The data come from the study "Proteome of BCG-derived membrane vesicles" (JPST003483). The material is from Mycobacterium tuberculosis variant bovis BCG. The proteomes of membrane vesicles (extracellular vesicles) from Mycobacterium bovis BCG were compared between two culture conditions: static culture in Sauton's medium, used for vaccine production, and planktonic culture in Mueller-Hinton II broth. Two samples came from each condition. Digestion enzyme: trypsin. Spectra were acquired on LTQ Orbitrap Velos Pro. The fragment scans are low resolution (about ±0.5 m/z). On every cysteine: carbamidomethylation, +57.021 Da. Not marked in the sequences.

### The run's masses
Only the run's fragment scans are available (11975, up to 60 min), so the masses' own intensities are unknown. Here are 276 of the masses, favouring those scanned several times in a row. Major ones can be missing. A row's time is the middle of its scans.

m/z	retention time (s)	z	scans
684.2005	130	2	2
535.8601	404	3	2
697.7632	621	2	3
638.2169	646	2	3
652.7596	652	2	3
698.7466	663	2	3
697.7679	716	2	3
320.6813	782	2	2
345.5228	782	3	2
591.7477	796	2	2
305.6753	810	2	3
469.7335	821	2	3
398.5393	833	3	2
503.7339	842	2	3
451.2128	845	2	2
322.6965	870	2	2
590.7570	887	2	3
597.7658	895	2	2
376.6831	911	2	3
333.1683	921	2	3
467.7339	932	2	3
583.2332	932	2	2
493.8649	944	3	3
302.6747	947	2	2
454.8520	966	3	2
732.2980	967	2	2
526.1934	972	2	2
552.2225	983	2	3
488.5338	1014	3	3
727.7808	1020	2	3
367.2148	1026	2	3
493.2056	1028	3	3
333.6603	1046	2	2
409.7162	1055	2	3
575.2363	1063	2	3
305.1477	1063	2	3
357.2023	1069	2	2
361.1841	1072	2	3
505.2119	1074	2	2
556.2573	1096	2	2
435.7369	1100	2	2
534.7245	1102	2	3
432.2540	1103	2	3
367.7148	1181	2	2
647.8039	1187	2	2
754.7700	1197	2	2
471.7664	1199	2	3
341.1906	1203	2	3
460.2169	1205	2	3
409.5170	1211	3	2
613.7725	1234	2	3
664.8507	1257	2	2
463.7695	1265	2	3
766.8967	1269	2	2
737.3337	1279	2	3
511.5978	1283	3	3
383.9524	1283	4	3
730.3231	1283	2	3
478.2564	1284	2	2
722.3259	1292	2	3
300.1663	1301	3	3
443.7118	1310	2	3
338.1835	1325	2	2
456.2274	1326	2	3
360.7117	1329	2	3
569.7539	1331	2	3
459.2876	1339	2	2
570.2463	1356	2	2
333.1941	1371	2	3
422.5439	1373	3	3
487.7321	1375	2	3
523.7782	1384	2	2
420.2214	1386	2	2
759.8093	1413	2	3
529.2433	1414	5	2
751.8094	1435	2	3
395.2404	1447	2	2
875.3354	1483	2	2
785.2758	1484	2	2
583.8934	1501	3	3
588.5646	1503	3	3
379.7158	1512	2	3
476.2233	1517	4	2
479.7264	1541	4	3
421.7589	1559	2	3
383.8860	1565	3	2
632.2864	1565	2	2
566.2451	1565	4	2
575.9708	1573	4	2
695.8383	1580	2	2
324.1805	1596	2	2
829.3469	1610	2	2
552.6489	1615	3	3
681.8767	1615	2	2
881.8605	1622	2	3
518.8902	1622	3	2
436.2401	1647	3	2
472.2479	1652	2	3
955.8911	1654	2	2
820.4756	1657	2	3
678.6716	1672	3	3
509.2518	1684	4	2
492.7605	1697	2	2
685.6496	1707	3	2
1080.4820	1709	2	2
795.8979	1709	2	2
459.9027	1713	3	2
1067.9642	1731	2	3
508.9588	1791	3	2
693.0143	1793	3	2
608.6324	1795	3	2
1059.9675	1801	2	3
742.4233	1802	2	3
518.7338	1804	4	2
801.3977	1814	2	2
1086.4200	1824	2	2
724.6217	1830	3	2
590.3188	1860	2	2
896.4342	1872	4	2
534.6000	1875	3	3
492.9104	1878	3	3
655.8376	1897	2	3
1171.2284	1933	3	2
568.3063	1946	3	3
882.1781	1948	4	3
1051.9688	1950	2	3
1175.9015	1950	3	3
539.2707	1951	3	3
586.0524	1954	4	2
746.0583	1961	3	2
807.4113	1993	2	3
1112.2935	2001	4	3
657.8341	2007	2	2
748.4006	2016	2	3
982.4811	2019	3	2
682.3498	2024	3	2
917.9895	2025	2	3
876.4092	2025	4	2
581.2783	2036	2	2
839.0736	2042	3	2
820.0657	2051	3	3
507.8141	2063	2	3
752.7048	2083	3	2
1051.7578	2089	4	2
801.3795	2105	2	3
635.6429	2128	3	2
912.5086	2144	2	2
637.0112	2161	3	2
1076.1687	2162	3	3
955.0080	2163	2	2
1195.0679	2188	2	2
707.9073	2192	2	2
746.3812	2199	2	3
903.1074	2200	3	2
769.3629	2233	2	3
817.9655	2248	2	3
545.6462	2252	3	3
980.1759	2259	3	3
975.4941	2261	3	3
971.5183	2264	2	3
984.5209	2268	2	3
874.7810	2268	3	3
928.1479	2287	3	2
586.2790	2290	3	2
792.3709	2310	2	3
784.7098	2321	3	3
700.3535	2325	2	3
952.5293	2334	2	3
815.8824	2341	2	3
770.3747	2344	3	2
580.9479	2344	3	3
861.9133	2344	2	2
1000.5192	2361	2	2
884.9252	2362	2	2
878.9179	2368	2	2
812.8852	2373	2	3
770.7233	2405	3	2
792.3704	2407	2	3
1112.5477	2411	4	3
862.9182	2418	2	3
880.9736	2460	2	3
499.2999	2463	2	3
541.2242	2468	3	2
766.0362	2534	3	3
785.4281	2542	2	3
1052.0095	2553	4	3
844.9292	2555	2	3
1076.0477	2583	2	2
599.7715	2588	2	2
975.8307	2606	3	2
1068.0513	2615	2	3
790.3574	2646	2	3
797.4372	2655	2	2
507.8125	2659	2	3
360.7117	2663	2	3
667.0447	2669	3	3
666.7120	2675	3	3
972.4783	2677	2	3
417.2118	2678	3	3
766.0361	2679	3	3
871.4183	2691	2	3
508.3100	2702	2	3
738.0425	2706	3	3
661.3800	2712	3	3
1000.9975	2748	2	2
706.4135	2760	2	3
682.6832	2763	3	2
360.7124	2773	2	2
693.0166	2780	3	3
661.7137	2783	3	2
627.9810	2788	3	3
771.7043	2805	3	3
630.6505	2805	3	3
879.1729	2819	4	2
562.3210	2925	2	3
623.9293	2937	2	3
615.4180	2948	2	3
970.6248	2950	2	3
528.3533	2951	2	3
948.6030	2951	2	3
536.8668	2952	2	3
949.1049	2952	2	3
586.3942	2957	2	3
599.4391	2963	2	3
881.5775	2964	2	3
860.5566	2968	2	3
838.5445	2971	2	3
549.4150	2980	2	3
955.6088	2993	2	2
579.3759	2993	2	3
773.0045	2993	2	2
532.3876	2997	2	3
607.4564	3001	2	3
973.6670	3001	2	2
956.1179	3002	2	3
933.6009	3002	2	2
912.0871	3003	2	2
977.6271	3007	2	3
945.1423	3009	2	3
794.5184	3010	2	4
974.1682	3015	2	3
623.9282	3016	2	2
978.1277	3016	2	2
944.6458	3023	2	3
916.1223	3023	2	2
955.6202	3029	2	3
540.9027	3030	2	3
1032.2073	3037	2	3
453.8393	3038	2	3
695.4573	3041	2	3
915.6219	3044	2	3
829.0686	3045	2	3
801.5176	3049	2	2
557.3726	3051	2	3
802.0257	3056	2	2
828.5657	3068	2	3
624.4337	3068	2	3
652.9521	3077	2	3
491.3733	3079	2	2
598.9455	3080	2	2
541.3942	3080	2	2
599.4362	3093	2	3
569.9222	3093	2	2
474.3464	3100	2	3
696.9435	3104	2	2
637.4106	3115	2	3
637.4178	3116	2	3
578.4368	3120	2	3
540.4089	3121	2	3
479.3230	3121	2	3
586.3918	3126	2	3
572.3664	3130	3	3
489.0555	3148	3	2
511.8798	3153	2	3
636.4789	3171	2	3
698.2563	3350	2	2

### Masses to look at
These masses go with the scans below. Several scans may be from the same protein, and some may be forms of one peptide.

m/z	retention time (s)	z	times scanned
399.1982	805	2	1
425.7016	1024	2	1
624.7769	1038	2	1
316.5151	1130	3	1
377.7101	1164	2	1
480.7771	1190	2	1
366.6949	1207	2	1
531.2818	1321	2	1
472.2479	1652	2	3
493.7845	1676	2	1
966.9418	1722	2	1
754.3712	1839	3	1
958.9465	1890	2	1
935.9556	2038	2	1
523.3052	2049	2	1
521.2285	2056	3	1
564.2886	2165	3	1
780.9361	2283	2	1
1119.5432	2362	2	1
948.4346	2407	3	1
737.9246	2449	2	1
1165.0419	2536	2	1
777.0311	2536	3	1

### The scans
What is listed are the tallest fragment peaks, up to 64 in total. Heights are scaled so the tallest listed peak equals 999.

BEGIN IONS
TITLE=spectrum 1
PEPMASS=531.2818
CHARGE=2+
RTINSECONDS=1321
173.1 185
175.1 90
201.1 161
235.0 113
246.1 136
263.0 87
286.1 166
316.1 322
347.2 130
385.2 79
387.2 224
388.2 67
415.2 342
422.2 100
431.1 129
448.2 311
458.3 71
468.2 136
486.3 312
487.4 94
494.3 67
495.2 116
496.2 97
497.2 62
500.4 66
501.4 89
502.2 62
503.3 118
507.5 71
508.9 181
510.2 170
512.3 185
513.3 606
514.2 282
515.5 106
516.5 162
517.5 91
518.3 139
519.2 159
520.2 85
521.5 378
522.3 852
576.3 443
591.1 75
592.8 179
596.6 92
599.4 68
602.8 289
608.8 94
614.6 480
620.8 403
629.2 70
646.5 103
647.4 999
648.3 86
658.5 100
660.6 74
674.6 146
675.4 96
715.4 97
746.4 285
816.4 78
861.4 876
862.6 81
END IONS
Top candidate: SLDVAQTTAR
Confidence: almost certain, 99%
Source protein: Uncharacterized protein Rv2008c (Rv2008c, P9WLM9)
Peak identities: [(175.1, "y1"), (246.1, "y2"), (347.2, "y3"), (448.2, "y4"), (576.3, "y5"), (647.4, "y6"), (746.4, "y7"), (861.4, "y8"), (201.1, "b2"), (316.1, "b3"), (415.2, "b4"), (486.3, "b5"), (715.4, "b7"), (816.4, "b8"), (629.2, "y6-H2O"), (468.2, "b5-H2O"), (173.1, "a2"), (387.2, "a4"), (458.3, "a5"), (522.3, "precursor-H2O^2+"), (487.4, "b5 M+1"), (648.3, "y6 M+1"), (862.6, "y8 M+1")]

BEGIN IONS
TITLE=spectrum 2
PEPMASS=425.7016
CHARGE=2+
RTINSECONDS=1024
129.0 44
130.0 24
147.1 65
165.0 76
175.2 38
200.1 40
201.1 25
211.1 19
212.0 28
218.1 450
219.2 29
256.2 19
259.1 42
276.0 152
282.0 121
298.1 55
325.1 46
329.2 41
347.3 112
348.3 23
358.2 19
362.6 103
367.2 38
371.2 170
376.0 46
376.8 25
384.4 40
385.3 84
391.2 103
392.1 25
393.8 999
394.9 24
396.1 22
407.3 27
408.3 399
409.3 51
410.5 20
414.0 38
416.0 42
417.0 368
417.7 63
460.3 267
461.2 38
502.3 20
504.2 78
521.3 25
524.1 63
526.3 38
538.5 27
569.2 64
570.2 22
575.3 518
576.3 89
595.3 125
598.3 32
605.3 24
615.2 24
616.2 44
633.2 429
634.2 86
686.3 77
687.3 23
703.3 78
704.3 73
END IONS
Top candidate: unknown

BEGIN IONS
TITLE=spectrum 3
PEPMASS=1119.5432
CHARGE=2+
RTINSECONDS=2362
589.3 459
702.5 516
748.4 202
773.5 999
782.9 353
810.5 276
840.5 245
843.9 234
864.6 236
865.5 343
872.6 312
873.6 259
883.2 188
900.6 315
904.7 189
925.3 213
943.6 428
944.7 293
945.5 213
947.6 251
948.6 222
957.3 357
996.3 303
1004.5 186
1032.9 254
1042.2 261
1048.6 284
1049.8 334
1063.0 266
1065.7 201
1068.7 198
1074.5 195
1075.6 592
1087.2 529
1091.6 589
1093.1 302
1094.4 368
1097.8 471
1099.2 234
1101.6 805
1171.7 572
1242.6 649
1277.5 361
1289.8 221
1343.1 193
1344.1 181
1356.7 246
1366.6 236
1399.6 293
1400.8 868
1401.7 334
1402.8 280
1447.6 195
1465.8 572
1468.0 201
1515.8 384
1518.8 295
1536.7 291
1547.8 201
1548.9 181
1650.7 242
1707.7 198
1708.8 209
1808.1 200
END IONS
Top candidate: SGETEDTM(+31.99)IADLAVAIGSGQIK
Confidence: highly likely, 90%
Source protein: Enolase (eno, P9WNL1)
Peak identities: [(589.3, "y6"), (702.5, "y7"), (773.5, "y8"), (872.6, "y9"), (943.6, "y10"), (1171.7, "y12"), (1242.6, "y13"), (1518.8, "y15"), (810.5, "y16^2+"), (996.3, "b9"), (1366.6, "b13"), (1465.8, "b14"), (1536.7, "b15"), (1447.6, "b14-H2O"), (944.7, "y10 M+1")]

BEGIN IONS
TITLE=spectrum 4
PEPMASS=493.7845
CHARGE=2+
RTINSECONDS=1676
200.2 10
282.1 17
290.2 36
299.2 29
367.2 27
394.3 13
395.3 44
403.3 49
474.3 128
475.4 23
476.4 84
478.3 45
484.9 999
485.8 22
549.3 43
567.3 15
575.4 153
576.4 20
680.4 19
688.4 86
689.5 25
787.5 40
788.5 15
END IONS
Top candidate: QAVLTALDR
Confidence: almost certain, 99%
Source protein: L-glutamate gamma-semialdehyde dehydrogenase (rocA, O50443)
Peak identities: [(290.2, "y2"), (403.3, "y3"), (474.3, "y4"), (575.4, "y5"), (688.4, "y6"), (787.5, "y7"), (200.2, "b2"), (299.2, "b3"), (394.3, "b4-H2O"), (395.3, "b4-NH3"), (567.3, "b6-NH3"), (680.4, "b7-NH3"), (484.9, "precursor-H2O^2+"), (475.4, "y4 M+1"), (576.4, "y5 M+1"), (689.5, "y6 M+1"), (788.5, "y7 M+1")]

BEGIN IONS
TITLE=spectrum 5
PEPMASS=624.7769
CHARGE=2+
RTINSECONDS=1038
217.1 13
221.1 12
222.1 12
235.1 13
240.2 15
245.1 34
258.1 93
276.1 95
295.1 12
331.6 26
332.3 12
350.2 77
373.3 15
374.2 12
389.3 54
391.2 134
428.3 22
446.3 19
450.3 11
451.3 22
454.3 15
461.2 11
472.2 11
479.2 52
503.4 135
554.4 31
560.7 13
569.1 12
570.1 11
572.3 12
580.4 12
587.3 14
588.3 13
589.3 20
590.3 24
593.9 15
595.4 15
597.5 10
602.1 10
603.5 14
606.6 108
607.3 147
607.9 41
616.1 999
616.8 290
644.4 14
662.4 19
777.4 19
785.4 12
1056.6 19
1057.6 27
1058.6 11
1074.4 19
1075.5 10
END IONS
Top candidate: QDLDDTDRDR
Confidence: almost certain, 99%
Source protein: Serine/threonine-protein kinase PknB (pknB, P9WI81)
Peak identities: [(331.6, "y5^2+"), (389.3, "y6^2+"), (503.4, "y8^2+"), (428.3, "y3-H2O"), (1057.6, "b9-NH3"), (616.1, "precursor-H2O^2+"), (1058.6, "b9-NH3 M+1")]

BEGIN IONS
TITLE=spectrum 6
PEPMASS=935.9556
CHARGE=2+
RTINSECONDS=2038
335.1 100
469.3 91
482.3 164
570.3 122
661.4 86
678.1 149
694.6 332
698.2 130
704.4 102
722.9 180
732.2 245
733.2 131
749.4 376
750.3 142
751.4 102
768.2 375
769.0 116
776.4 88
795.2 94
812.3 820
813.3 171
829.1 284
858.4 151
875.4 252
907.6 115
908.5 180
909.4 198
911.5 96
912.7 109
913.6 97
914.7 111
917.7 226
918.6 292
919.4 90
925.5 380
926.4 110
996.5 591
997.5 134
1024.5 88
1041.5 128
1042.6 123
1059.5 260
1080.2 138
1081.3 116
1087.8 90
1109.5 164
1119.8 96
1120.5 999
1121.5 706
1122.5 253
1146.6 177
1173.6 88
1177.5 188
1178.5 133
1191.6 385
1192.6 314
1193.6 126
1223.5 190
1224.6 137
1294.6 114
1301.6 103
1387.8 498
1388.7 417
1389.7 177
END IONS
Top candidate: TFAEQANLAINQTFM(+15.99)R
Confidence: almost certain, 99%
Source protein: Protein translocase subunit SecF (secF, P9WGN9)
Peak identities: [(469.3, "y3"), (570.3, "y4"), (698.2, "y5"), (812.3, "y6"), (925.5, "y7"), (996.5, "y8"), (1109.5, "y9"), (1223.5, "y10"), (1294.6, "y11"), (776.4, "y13^2+"), (875.4, "b8"), (1059.5, "b10"), (1173.6, "b11"), (1301.6, "b12"), (858.4, "b8-NH3"), (1041.5, "b10-H2O"), (813.3, "y6 M+1"), (926.4, "y7 M+1"), (997.5, "y8 M+1"), (1224.6, "y10 M+1")]

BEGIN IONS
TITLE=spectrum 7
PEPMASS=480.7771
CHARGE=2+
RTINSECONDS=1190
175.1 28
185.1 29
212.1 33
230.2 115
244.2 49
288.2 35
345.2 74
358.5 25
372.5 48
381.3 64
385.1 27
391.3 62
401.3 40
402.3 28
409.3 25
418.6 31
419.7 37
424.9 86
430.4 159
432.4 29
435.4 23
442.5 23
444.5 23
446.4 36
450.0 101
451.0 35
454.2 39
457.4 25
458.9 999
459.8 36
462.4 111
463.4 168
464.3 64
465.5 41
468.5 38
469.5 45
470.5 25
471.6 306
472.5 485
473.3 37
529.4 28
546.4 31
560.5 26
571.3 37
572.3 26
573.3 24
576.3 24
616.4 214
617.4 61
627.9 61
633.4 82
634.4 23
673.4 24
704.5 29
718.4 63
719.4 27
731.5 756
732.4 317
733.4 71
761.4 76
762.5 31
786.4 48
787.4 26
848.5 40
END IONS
Top candidate: TKDSQLLR
Confidence: almost certain, 99%
Source protein: N-acetyltransferase Eis (eis, P9WFK7)
Peak identities: [(175.1, "y1"), (288.2, "y2"), (401.3, "y3"), (529.4, "y4"), (616.4, "y5"), (731.5, "y6"), (430.4, "y7^2+"), (230.2, "b2"), (345.2, "b3"), (432.4, "b4"), (673.4, "b6"), (786.4, "b7"), (212.1, "b2-H2O"), (471.6, "precursor-H2O^2+"), (617.4, "y5 M+1"), (732.4, "y6 M+1"), (787.4, "b7 M+1")]

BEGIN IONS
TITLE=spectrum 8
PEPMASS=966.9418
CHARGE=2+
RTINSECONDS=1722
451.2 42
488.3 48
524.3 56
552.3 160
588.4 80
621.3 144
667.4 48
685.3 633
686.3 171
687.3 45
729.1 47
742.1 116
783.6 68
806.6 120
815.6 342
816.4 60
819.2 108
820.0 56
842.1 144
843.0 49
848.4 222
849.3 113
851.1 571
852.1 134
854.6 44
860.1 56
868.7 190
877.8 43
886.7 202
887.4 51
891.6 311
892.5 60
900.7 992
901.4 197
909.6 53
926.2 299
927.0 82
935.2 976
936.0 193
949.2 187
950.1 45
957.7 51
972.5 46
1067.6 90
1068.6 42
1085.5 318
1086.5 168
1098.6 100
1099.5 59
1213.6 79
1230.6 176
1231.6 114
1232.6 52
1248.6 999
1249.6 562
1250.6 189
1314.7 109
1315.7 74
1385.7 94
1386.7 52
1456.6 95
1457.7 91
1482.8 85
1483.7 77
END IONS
Top candidate: ETFVAATDHIYPHM(+15.99)AVD
Confidence: almost certain, 99%
Source protein: L-glutamate gamma-semialdehyde dehydrogenase (rocA, O50443)
Peak identities: [(451.2, "y4"), (588.4, "y5"), (685.3, "y6"), (848.4, "y7"), (1098.6, "y9"), (1213.6, "y10"), (1314.7, "y11"), (1385.7, "y12"), (1456.6, "y13"), (729.1, "y13^2+"), (972.5, "b9"), (1085.5, "b10"), (1248.6, "b11"), (1482.8, "b13"), (742.1, "b13^2+"), (815.6, "b14^2+"), (851.1, "b15^2+"), (900.7, "b16^2+"), (667.4, "y6-H2O"), (1067.6, "b10-H2O"), (1230.6, "b11-H2O"), (686.3, "y6 M+1"), (849.3, "y7 M+1"), (1068.6, "b10-H2O M+1"), (1086.5, "b10 M+1"), (1099.5, "y9 M+1"), (1231.6, "b11-H2O M+1"), (1249.6, "b11 M+1"), (1315.7, "y11 M+1"), (1386.7, "y12 M+1"), (1457.7, "y13 M+1"), (1483.7, "b13 M+1")]

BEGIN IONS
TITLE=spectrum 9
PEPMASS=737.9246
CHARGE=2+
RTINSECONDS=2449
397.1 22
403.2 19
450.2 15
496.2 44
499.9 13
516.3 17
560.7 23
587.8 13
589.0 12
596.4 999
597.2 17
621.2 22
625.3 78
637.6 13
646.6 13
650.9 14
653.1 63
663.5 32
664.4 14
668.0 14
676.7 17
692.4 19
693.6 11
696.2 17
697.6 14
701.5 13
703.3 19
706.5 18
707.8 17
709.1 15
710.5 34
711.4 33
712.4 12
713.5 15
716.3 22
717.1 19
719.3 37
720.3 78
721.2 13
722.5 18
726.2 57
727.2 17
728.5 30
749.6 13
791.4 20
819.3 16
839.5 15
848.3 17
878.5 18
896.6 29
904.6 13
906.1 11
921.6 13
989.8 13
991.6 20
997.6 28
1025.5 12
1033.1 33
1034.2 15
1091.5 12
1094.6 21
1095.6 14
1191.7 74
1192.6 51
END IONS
Top candidate: GLLPPTFSLVGFAR
Confidence: almost certain, 99%
Source protein: Glucose-6-phosphate 1-dehydrogenase 2 (zwf2, P9WN73)
Peak identities: [(896.6, "y8"), (1094.6, "y10"), (1191.7, "y11"), (596.4, "y11^2+"), (653.1, "y12^2+"), (726.2, "b7"), (727.2, "b7 M+1"), (1095.6, "y10 M+1"), (1192.6, "y11 M+1")]

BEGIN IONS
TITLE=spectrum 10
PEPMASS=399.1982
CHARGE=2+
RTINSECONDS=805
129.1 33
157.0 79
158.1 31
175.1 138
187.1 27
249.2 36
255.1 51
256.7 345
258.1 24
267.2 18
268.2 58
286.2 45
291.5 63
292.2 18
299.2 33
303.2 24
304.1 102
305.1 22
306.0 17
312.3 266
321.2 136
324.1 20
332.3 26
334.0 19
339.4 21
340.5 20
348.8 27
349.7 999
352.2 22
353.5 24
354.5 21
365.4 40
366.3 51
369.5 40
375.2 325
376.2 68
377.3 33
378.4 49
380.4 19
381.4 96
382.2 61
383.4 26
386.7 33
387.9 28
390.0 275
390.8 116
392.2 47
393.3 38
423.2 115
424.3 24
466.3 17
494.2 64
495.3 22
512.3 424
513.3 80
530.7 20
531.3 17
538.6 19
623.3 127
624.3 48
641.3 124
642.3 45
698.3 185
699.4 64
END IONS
Top candidate: VGEHAER
Confidence: almost certain, 99%
Source protein: Probable glycine dehydrogenase (decarboxylating) (gcvP, P9WN53)
Peak identities: [(175.1, "y1"), (304.1, "y2"), (375.2, "y3"), (512.3, "y4"), (256.7, "y4^2+"), (641.3, "y5"), (321.2, "y5^2+"), (698.3, "y6"), (349.7, "y6^2+"), (423.2, "b4"), (623.3, "b6"), (268.2, "b3-H2O"), (129.1, "a2"), (258.1, "a3"), (312.3, "b6^2+ or y5-H2O^2+"), (390.0, "precursor-H2O^2+"), (376.2, "y3 M+1"), (424.3, "b4 M+1"), (513.3, "y4 M+1"), (642.3, "y5 M+1"), (699.4, "y6 M+1")]

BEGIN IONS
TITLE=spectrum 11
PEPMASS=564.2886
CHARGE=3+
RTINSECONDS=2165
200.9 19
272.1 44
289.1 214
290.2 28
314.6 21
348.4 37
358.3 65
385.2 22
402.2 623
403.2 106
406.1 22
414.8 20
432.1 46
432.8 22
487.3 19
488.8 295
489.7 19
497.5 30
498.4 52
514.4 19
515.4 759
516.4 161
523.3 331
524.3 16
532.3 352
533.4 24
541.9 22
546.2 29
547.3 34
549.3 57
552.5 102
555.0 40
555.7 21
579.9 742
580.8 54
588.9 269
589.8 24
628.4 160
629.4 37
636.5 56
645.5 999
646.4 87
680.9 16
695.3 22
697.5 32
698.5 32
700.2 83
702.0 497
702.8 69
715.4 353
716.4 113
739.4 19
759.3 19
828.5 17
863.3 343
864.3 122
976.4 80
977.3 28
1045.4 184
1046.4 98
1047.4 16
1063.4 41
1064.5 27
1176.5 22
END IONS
Top candidate: FIKFILTEIFPGGR plus an iron(III) ion in place of three protons (+52.911 Da), site not determined
Confidence: less likely, 35%
Source protein: Cyclopropane-fatty-acyl-phospholipid synthase (cma2, A0A654TE91), if the peptide is right
Peak identities: [(289.1, "y3"), (863.3, "b7"), (432.1, "b7^2+"), (1045.4, "b8"), (523.3, "b8^2+"), (579.9, "b9^2+"), (702.0, "b11^2+"), (272.1, "y3-NH3"), (628.4, "y6-H2O"), (515.4, "y13^3+ or y5-H2O"), (629.4, "y6-H2O M+1"), (864.3, "b7 M+1"), (1046.4, "b8 M+1")]

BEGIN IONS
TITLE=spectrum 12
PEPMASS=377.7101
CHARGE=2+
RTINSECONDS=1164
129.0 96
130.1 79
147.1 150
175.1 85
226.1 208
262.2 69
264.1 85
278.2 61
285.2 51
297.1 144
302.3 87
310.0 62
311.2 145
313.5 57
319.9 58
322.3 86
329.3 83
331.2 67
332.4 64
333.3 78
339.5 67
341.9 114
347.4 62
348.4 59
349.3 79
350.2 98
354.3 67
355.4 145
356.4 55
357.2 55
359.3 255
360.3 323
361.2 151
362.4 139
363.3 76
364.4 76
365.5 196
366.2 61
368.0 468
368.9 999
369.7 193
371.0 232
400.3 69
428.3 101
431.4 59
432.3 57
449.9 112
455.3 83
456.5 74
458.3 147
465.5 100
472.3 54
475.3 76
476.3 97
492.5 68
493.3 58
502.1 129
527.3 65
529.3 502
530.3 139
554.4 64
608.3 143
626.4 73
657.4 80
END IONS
Top candidate: unknown

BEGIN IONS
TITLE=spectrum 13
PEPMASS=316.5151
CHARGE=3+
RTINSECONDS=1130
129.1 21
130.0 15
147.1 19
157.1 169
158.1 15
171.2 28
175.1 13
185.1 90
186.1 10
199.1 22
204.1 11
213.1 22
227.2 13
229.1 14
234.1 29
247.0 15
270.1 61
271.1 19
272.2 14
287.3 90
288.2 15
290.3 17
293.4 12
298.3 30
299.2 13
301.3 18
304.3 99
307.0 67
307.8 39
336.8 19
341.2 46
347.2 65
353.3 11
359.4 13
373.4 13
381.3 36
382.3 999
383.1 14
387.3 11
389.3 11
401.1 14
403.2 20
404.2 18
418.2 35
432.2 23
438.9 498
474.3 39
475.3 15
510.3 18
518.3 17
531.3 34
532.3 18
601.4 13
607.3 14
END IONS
Top candidate: ALRPYAEK
Confidence: almost certain, 99%
Source protein: Large ribosomal subunit protein bL17 (rplQ, P9WHD3)
Peak identities: [(347.2, "y3"), (304.3, "y5^2+"), (382.3, "y6^2+"), (438.9, "y7^2+"), (185.1, "b2"), (341.2, "b3"), (171.2, "b3^2+"), (129.1, "y1-H2O"), (157.1, "a2"), (287.3, "y7-NH3^3+ or y7-H2O^3+")]

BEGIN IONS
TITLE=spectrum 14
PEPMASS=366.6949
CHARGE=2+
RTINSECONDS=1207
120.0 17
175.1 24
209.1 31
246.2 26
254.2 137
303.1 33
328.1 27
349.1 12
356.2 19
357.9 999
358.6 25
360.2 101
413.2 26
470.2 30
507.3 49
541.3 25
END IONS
Top candidate: QPFGGAR
Confidence: highly likely, 95%
Source protein: L-glutamate gamma-semialdehyde dehydrogenase (rocA, O50443)
Peak identities: [(175.1, "y1"), (246.2, "y2"), (303.1, "y3"), (360.2, "y4"), (507.3, "y5"), (254.2, "y5^2+"), (209.1, "b2-NH3"), (356.2, "b3-NH3"), (413.2, "b4-NH3"), (470.2, "b5-NH3"), (541.3, "b6-NH3"), (357.9, "precursor-H2O^2+"), (120.0, "immonium F")]

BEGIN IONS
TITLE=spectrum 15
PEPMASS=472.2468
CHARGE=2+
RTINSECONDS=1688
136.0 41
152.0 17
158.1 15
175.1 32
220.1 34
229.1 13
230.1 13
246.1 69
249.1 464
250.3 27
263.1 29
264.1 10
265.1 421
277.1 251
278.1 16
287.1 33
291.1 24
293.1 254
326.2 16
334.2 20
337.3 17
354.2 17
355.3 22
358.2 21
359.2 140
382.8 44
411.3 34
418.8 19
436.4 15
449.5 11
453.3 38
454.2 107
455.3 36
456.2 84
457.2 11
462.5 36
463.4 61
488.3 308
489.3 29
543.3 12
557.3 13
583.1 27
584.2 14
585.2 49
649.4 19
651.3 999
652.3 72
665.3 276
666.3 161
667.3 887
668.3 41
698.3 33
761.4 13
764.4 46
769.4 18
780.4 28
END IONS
Top candidate: DPAATELAR
Confidence: more likely than not, 65%
Source protein: Adenylate cyclase 2 (cyaB_2, A0A045KFS2), if the peptide is right
Peak identities: [(175.1, "y1"), (246.1, "y2"), (359.2, "y3"), (488.3, "y4"), (355.3, "b4"), (456.2, "b5"), (585.2, "b6"), (698.3, "b7"), (769.4, "b8"), (463.4, "precursor-H2O^2+"), (457.2, "b5 M+1"), (489.3, "y4 M+1")]

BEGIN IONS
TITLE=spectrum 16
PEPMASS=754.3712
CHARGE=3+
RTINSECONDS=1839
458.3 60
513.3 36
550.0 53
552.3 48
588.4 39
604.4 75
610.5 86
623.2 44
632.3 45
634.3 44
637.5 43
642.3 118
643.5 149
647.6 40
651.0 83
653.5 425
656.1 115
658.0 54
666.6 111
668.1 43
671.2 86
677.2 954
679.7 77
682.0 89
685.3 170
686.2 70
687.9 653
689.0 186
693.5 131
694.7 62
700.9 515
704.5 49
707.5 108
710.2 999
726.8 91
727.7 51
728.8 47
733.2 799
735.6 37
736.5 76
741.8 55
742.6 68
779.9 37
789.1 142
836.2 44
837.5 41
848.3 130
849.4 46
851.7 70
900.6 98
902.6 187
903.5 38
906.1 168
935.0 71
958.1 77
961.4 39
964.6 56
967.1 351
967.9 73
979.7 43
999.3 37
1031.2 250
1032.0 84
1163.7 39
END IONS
Compared with scan 8, the neutral mass is about 328.22 Da heavier. Recurring here: that scan's y5, y6 and y7. Moved by the same mass, divided by the ion's charge: scan 8's b13^2+ to 906.1 (b16^2+ here), b14^2+ to 979.7 (b17^2+ here).
Top candidate: SIKETFVAATDHIYPHM(+15.99)AVD
Confidence: almost certain, 99%
Source protein: L-glutamate gamma-semialdehyde dehydrogenase (rocA, O50443)
Peak identities: [(588.4, "y5"), (685.3, "y6"), (848.3, "y7"), (961.4, "y8"), (658.0, "y11^2+"), (693.5, "y12^2+"), (902.6, "y16^2+"), (967.1, "y17^2+"), (1031.2, "y18^2+"), (687.9, "y18^3+"), (458.3, "b4"), (1163.7, "b11"), (651.0, "b12^2+"), (707.5, "b13^2+"), (789.1, "b14^2+"), (837.5, "b15^2+"), (906.1, "b16^2+"), (979.7, "b17^2+"), (653.5, "b17^3+"), (677.2, "b18^3+"), (710.2, "b19^3+"), (642.3, "b12-NH3^2+ or b12-H2O^2+"), (686.2, "y6 M+1"), (849.4, "y7 M+1")]

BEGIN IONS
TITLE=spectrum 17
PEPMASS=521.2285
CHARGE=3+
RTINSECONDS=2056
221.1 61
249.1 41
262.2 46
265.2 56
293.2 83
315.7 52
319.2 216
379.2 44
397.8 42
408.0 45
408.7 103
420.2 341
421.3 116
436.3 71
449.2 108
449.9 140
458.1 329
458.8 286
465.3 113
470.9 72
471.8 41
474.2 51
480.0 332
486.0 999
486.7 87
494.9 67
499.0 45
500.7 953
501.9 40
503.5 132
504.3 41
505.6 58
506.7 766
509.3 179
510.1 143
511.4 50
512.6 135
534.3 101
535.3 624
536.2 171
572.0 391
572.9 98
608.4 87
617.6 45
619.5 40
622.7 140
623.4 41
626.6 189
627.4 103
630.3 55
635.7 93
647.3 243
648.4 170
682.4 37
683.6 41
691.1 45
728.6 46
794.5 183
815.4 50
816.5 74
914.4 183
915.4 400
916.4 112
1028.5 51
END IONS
Top candidate: YEQILDVIDTGSR + an iron(III) ion in place of three protons (+52.911 Da) (site open)
Confidence: highly likely, 90%
Source protein: L-glutamate gamma-semialdehyde dehydrogenase (rocA, O50443)
Peak identities: [(262.2, "y2"), (319.2, "y3"), (420.2, "y4"), (535.3, "y5"), (915.4, "y8"), (1028.5, "y9"), (635.7, "y11^2+"), (293.2, "b2"), (534.3, "b4"), (647.3, "b5"), (815.4, "b6"), (914.4, "b7"), (572.0, "b9^2+"), (622.7, "b10^2+"), (265.2, "a2"), (458.1, "y8^2+ or b7^2+"), (421.3, "y4 M+1"), (536.2, "y5 M+1"), (916.4, "y8 M+1")]

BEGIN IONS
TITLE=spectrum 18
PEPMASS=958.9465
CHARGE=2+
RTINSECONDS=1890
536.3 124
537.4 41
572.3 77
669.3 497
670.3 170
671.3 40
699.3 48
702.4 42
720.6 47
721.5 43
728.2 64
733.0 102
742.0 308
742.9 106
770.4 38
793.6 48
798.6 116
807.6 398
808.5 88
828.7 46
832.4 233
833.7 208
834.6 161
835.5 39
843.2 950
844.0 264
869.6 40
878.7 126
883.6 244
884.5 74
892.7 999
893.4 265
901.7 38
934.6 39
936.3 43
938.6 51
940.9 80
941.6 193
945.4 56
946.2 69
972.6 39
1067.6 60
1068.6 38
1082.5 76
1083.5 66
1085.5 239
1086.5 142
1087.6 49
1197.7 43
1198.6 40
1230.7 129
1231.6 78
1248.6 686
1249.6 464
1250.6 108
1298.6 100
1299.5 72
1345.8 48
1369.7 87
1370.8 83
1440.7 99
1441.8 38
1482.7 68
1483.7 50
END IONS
Compared with scan 8, this peptide measures about 15.99 Da lighter. Shared peaks include scan 8's b9, b10, b11, b13 and b13^2+. Shifted by that mass, divided by the ion's charge: that scan's b14^2+ to 807.6, b15^2+ to 843.2, b16^2+ to 892.7, y5 to 572.3, y6 to 669.3.
Top candidate: ETFVAATDHIYPHMAVD
Confidence: almost certain, 99%
Source protein: L-glutamate gamma-semialdehyde dehydrogenase (rocA, O50443)
Peak identities: [(572.3, "y5"), (669.3, "y6"), (832.4, "y7"), (1082.5, "y9"), (1197.7, "y10"), (1298.6, "y11"), (1369.7, "y12"), (1440.7, "y13"), (770.4, "y14^2+"), (972.6, "b9"), (1085.5, "b10"), (1248.6, "b11"), (1345.8, "b12"), (1482.7, "b13"), (742.0, "b13^2+"), (807.6, "b14^2+"), (843.2, "b15^2+"), (892.7, "b16^2+"), (702.4, "b7-H2O"), (1067.6, "b10-H2O"), (1230.7, "b11-H2O"), (670.3, "y6 M+1"), (1068.6, "b10-H2O M+1"), (1083.5, "y9 M+1"), (1086.5, "b10 M+1"), (1198.6, "y10 M+1"), (1231.6, "b11-H2O M+1"), (1249.6, "b11 M+1"), (1299.5, "y11 M+1"), (1370.8, "y12 M+1"), (1441.8, "y13 M+1"), (1483.7, "b13 M+1")]

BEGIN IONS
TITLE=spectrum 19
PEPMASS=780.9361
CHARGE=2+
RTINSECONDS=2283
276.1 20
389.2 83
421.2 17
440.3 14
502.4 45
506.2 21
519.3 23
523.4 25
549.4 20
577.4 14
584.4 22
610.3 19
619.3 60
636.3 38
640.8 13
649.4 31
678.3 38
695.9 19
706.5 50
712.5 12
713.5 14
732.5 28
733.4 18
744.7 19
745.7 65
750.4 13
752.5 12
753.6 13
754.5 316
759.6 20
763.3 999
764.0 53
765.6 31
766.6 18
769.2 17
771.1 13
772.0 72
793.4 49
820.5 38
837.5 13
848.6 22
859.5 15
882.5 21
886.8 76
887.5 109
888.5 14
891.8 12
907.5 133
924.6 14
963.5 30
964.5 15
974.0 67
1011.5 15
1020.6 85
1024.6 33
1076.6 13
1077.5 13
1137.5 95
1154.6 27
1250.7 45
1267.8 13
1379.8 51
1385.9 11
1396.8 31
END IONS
Top candidate: LVSALLDAVEQVM(+15.99)R at M+1
Confidence: more likely than not, 70%
Source protein: Aminoglycoside 2'-N-acetyltransferase (aac, P9WQG9), if the peptide is right
Peak identities: [(678.3, "y5"), (848.6, "y7"), (963.5, "y8"), (882.5, "b9"), (765.6, "b8-H2O"), (766.6, "b8-H2O M+1"), (964.5, "y8 M+1")]

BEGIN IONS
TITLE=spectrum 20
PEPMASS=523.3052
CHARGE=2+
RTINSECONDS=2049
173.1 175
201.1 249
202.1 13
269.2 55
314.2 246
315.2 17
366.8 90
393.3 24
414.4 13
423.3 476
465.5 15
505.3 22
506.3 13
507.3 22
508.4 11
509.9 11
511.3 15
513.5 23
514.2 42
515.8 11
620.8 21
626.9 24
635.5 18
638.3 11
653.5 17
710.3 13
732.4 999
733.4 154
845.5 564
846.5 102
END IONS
Top candidate: TVLPLEFAR
Confidence: almost certain, 99%
Source protein: Iron-sulfur cluster assembly SufBD family protein Rv1461 (Rv1461, P9WFP7)
Peak identities: [(732.4, "y6"), (366.8, "y6^2+"), (845.5, "y7"), (423.3, "y7^2+"), (201.1, "b2"), (314.2, "b3"), (505.3, "y4-NH3"), (507.3, "b5-NH3"), (173.1, "a2"), (514.2, "precursor-H2O^2+"), (733.4, "y6 M+1"), (846.5, "y7 M+1")]

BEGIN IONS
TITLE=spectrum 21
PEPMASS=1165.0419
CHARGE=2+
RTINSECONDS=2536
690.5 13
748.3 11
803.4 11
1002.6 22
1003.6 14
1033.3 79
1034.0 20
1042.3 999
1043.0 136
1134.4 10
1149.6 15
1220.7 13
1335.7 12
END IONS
Top candidate: FVPGTFDDDDAFAQLAETLEK
Confidence: highly likely, 90%
Source protein: Glucose-6-phosphate 1-dehydrogenase 2 (zwf2, P9WN73)
Peak identities: [(803.4, "y7"), (1002.6, "y9"), (1042.3, "y19^2+"), (1033.3, "y19-H2O^2+"), (1003.6, "y9 M+1")]

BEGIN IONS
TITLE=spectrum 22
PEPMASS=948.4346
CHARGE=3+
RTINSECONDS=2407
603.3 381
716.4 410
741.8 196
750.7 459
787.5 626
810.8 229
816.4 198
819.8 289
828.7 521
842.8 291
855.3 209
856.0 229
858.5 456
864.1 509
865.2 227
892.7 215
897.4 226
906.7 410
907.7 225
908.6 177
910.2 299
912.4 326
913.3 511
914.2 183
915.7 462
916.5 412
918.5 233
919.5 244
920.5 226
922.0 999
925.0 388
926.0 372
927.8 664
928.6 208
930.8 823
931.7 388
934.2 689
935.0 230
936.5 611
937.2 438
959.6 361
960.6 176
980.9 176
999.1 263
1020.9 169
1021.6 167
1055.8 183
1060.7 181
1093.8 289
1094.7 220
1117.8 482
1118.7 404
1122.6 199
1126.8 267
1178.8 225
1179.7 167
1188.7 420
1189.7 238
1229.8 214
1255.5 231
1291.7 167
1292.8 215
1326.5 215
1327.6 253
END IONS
Top candidate: EGLSTGLGDEGGFAPDVAGTTAALDLISR, carrying an iron(III) ion in place of three protons (+52.911 Da) at an undetermined site
Confidence: highly likely, 90%
Source protein: Enolase (eno, P9WNL1)
Peak identities: [(603.3, "y5"), (716.4, "y6"), (787.5, "y7"), (858.5, "y8"), (959.6, "y9"), (1060.7, "y10"), (1117.8, "y11"), (1188.7, "y12"), (750.7, "y15^2+"), (980.9, "y20^2+"), (1093.8, "y22^2+"), (828.7, "b17^2+"), (864.1, "b18^2+"), (892.7, "b19^2+"), (1291.7, "b27^2+"), (1178.8, "y24^2+ or b25^2+"), (960.6, "y9 M+1"), (1118.7, "y11 M+1"), (1189.7, "y12 M+1")]

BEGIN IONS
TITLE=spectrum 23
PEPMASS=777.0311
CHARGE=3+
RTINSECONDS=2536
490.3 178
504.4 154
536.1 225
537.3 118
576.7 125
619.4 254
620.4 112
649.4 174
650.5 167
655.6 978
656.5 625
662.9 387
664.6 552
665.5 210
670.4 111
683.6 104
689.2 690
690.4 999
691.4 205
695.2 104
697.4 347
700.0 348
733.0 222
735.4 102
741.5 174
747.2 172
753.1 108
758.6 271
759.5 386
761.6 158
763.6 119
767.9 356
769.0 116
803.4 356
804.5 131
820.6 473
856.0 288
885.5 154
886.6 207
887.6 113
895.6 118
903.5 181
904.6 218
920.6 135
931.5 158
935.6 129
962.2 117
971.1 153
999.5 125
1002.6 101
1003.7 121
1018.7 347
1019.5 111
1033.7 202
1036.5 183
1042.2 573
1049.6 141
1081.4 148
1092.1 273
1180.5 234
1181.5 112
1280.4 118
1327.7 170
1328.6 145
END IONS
Same neutral mass as scan 21, at another charge and at about the same time. Shared peaks include scan 21's y7, y9 and y19^2+.
Top candidate: FVPGTFDDDDAFAQLAETLEK
Confidence: highly likely, 90%
Source protein: Glucose-6-phosphate 1-dehydrogenase 2 (zwf2, P9WN73)
Peak identities: [(490.3, "y4"), (619.4, "y5"), (690.4, "y6"), (803.4, "y7"), (931.5, "y8"), (1002.6, "y9"), (1042.2, "y19^2+"), (649.4, "b6"), (1180.5, "b11"), (1327.7, "b12"), (664.6, "b12^2+"), (700.0, "b13^2+"), (820.6, "b15^2+"), (856.0, "b16^2+"), (920.6, "b17^2+"), (971.1, "b18^2+"), (1018.7, "b19-H2O^2+"), (620.4, "y5 M+1"), (691.4, "y6 M+1"), (804.5, "y7 M+1"), (1181.5, "b11 M+1"), (1328.6, "b12 M+1")]

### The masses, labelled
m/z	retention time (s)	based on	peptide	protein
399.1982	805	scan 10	VGEHAER	gcvP
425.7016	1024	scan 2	not assigned	-
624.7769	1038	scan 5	QDLDDTDRDR	pknB
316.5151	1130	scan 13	ALRPYAEK	rplQ
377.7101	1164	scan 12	not assigned	-
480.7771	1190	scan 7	TKDSQLLR	eis
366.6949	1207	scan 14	QPFGGAR	rocA
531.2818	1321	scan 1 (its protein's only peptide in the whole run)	SLDVAQTTAR	Rv2008c (rests on one peptide)
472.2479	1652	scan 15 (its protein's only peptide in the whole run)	DPAATELAR (uncertain)	Adenylate cyclase 2 (A0A045KFS2), if the peptide is right (rests on one peptide)
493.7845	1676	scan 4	QAVLTALDR	rocA
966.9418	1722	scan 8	ETFVAATDHIYPHM(+15.99)AVD	rocA
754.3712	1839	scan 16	SIKETFVAATDHIYPHM(+15.99)AVD	rocA
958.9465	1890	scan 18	ETFVAATDHIYPHMAVD	rocA
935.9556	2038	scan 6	TFAEQANLAINQTFM(+15.99)R	secF
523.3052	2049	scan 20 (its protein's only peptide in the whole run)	TVLPLEFAR	Rv1461 (rests on one peptide)
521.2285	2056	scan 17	YEQILDVIDTGSR with an iron(III) ion in place of three protons (+52.911 Da) (unlocalised)	rocA
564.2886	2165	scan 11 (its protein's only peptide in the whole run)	FIKFILTEIFPGGR, carrying an iron(III) ion in place of three protons (+52.911 Da) at an undetermined site (only a guess)	cma2, if the peptide is right (rests on one peptide)
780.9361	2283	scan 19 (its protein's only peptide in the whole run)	LVSALLDAVEQVM(+15.99)R at M+1 (uncertain)	aac, if the peptide is right (rests on one peptide)
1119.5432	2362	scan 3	SGETEDTM(+31.99)IADLAVAIGSGQIK	eno
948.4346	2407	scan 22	EGLSTGLGDEGGFAPDVAGTTAALDLISR, carrying an iron(III) ion in place of three protons (+52.911 Da) at an undetermined site	eno
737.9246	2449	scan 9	GLLPPTFSLVGFAR	zwf2
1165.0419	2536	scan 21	FVPGTFDDDDAFAQLAETLEK	zwf2
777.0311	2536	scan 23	FVPGTFDDDDAFAQLAETLEK	zwf2

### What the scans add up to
- Scans 3 and 22: 2 peptides of Enolase (eno, P9WNL1). These scans cover residues 195-223 and 365-386 of its 429 residues.
- Scans 4, 8, 14, 16, 17 and 18: 5 peptides of L-glutamate gamma-semialdehyde dehydrogenase (rocA, O50443). These scans cover residues 441-453, 466-474, 496-502 and 524-543 of its 543 residues.
- Scans 9, 21 and 23: 2 peptides of Glucose-6-phosphate 1-dehydrogenase 2 (zwf2, P9WN73). These scans cover residues 56-69 and 107-127 of its 514 residues.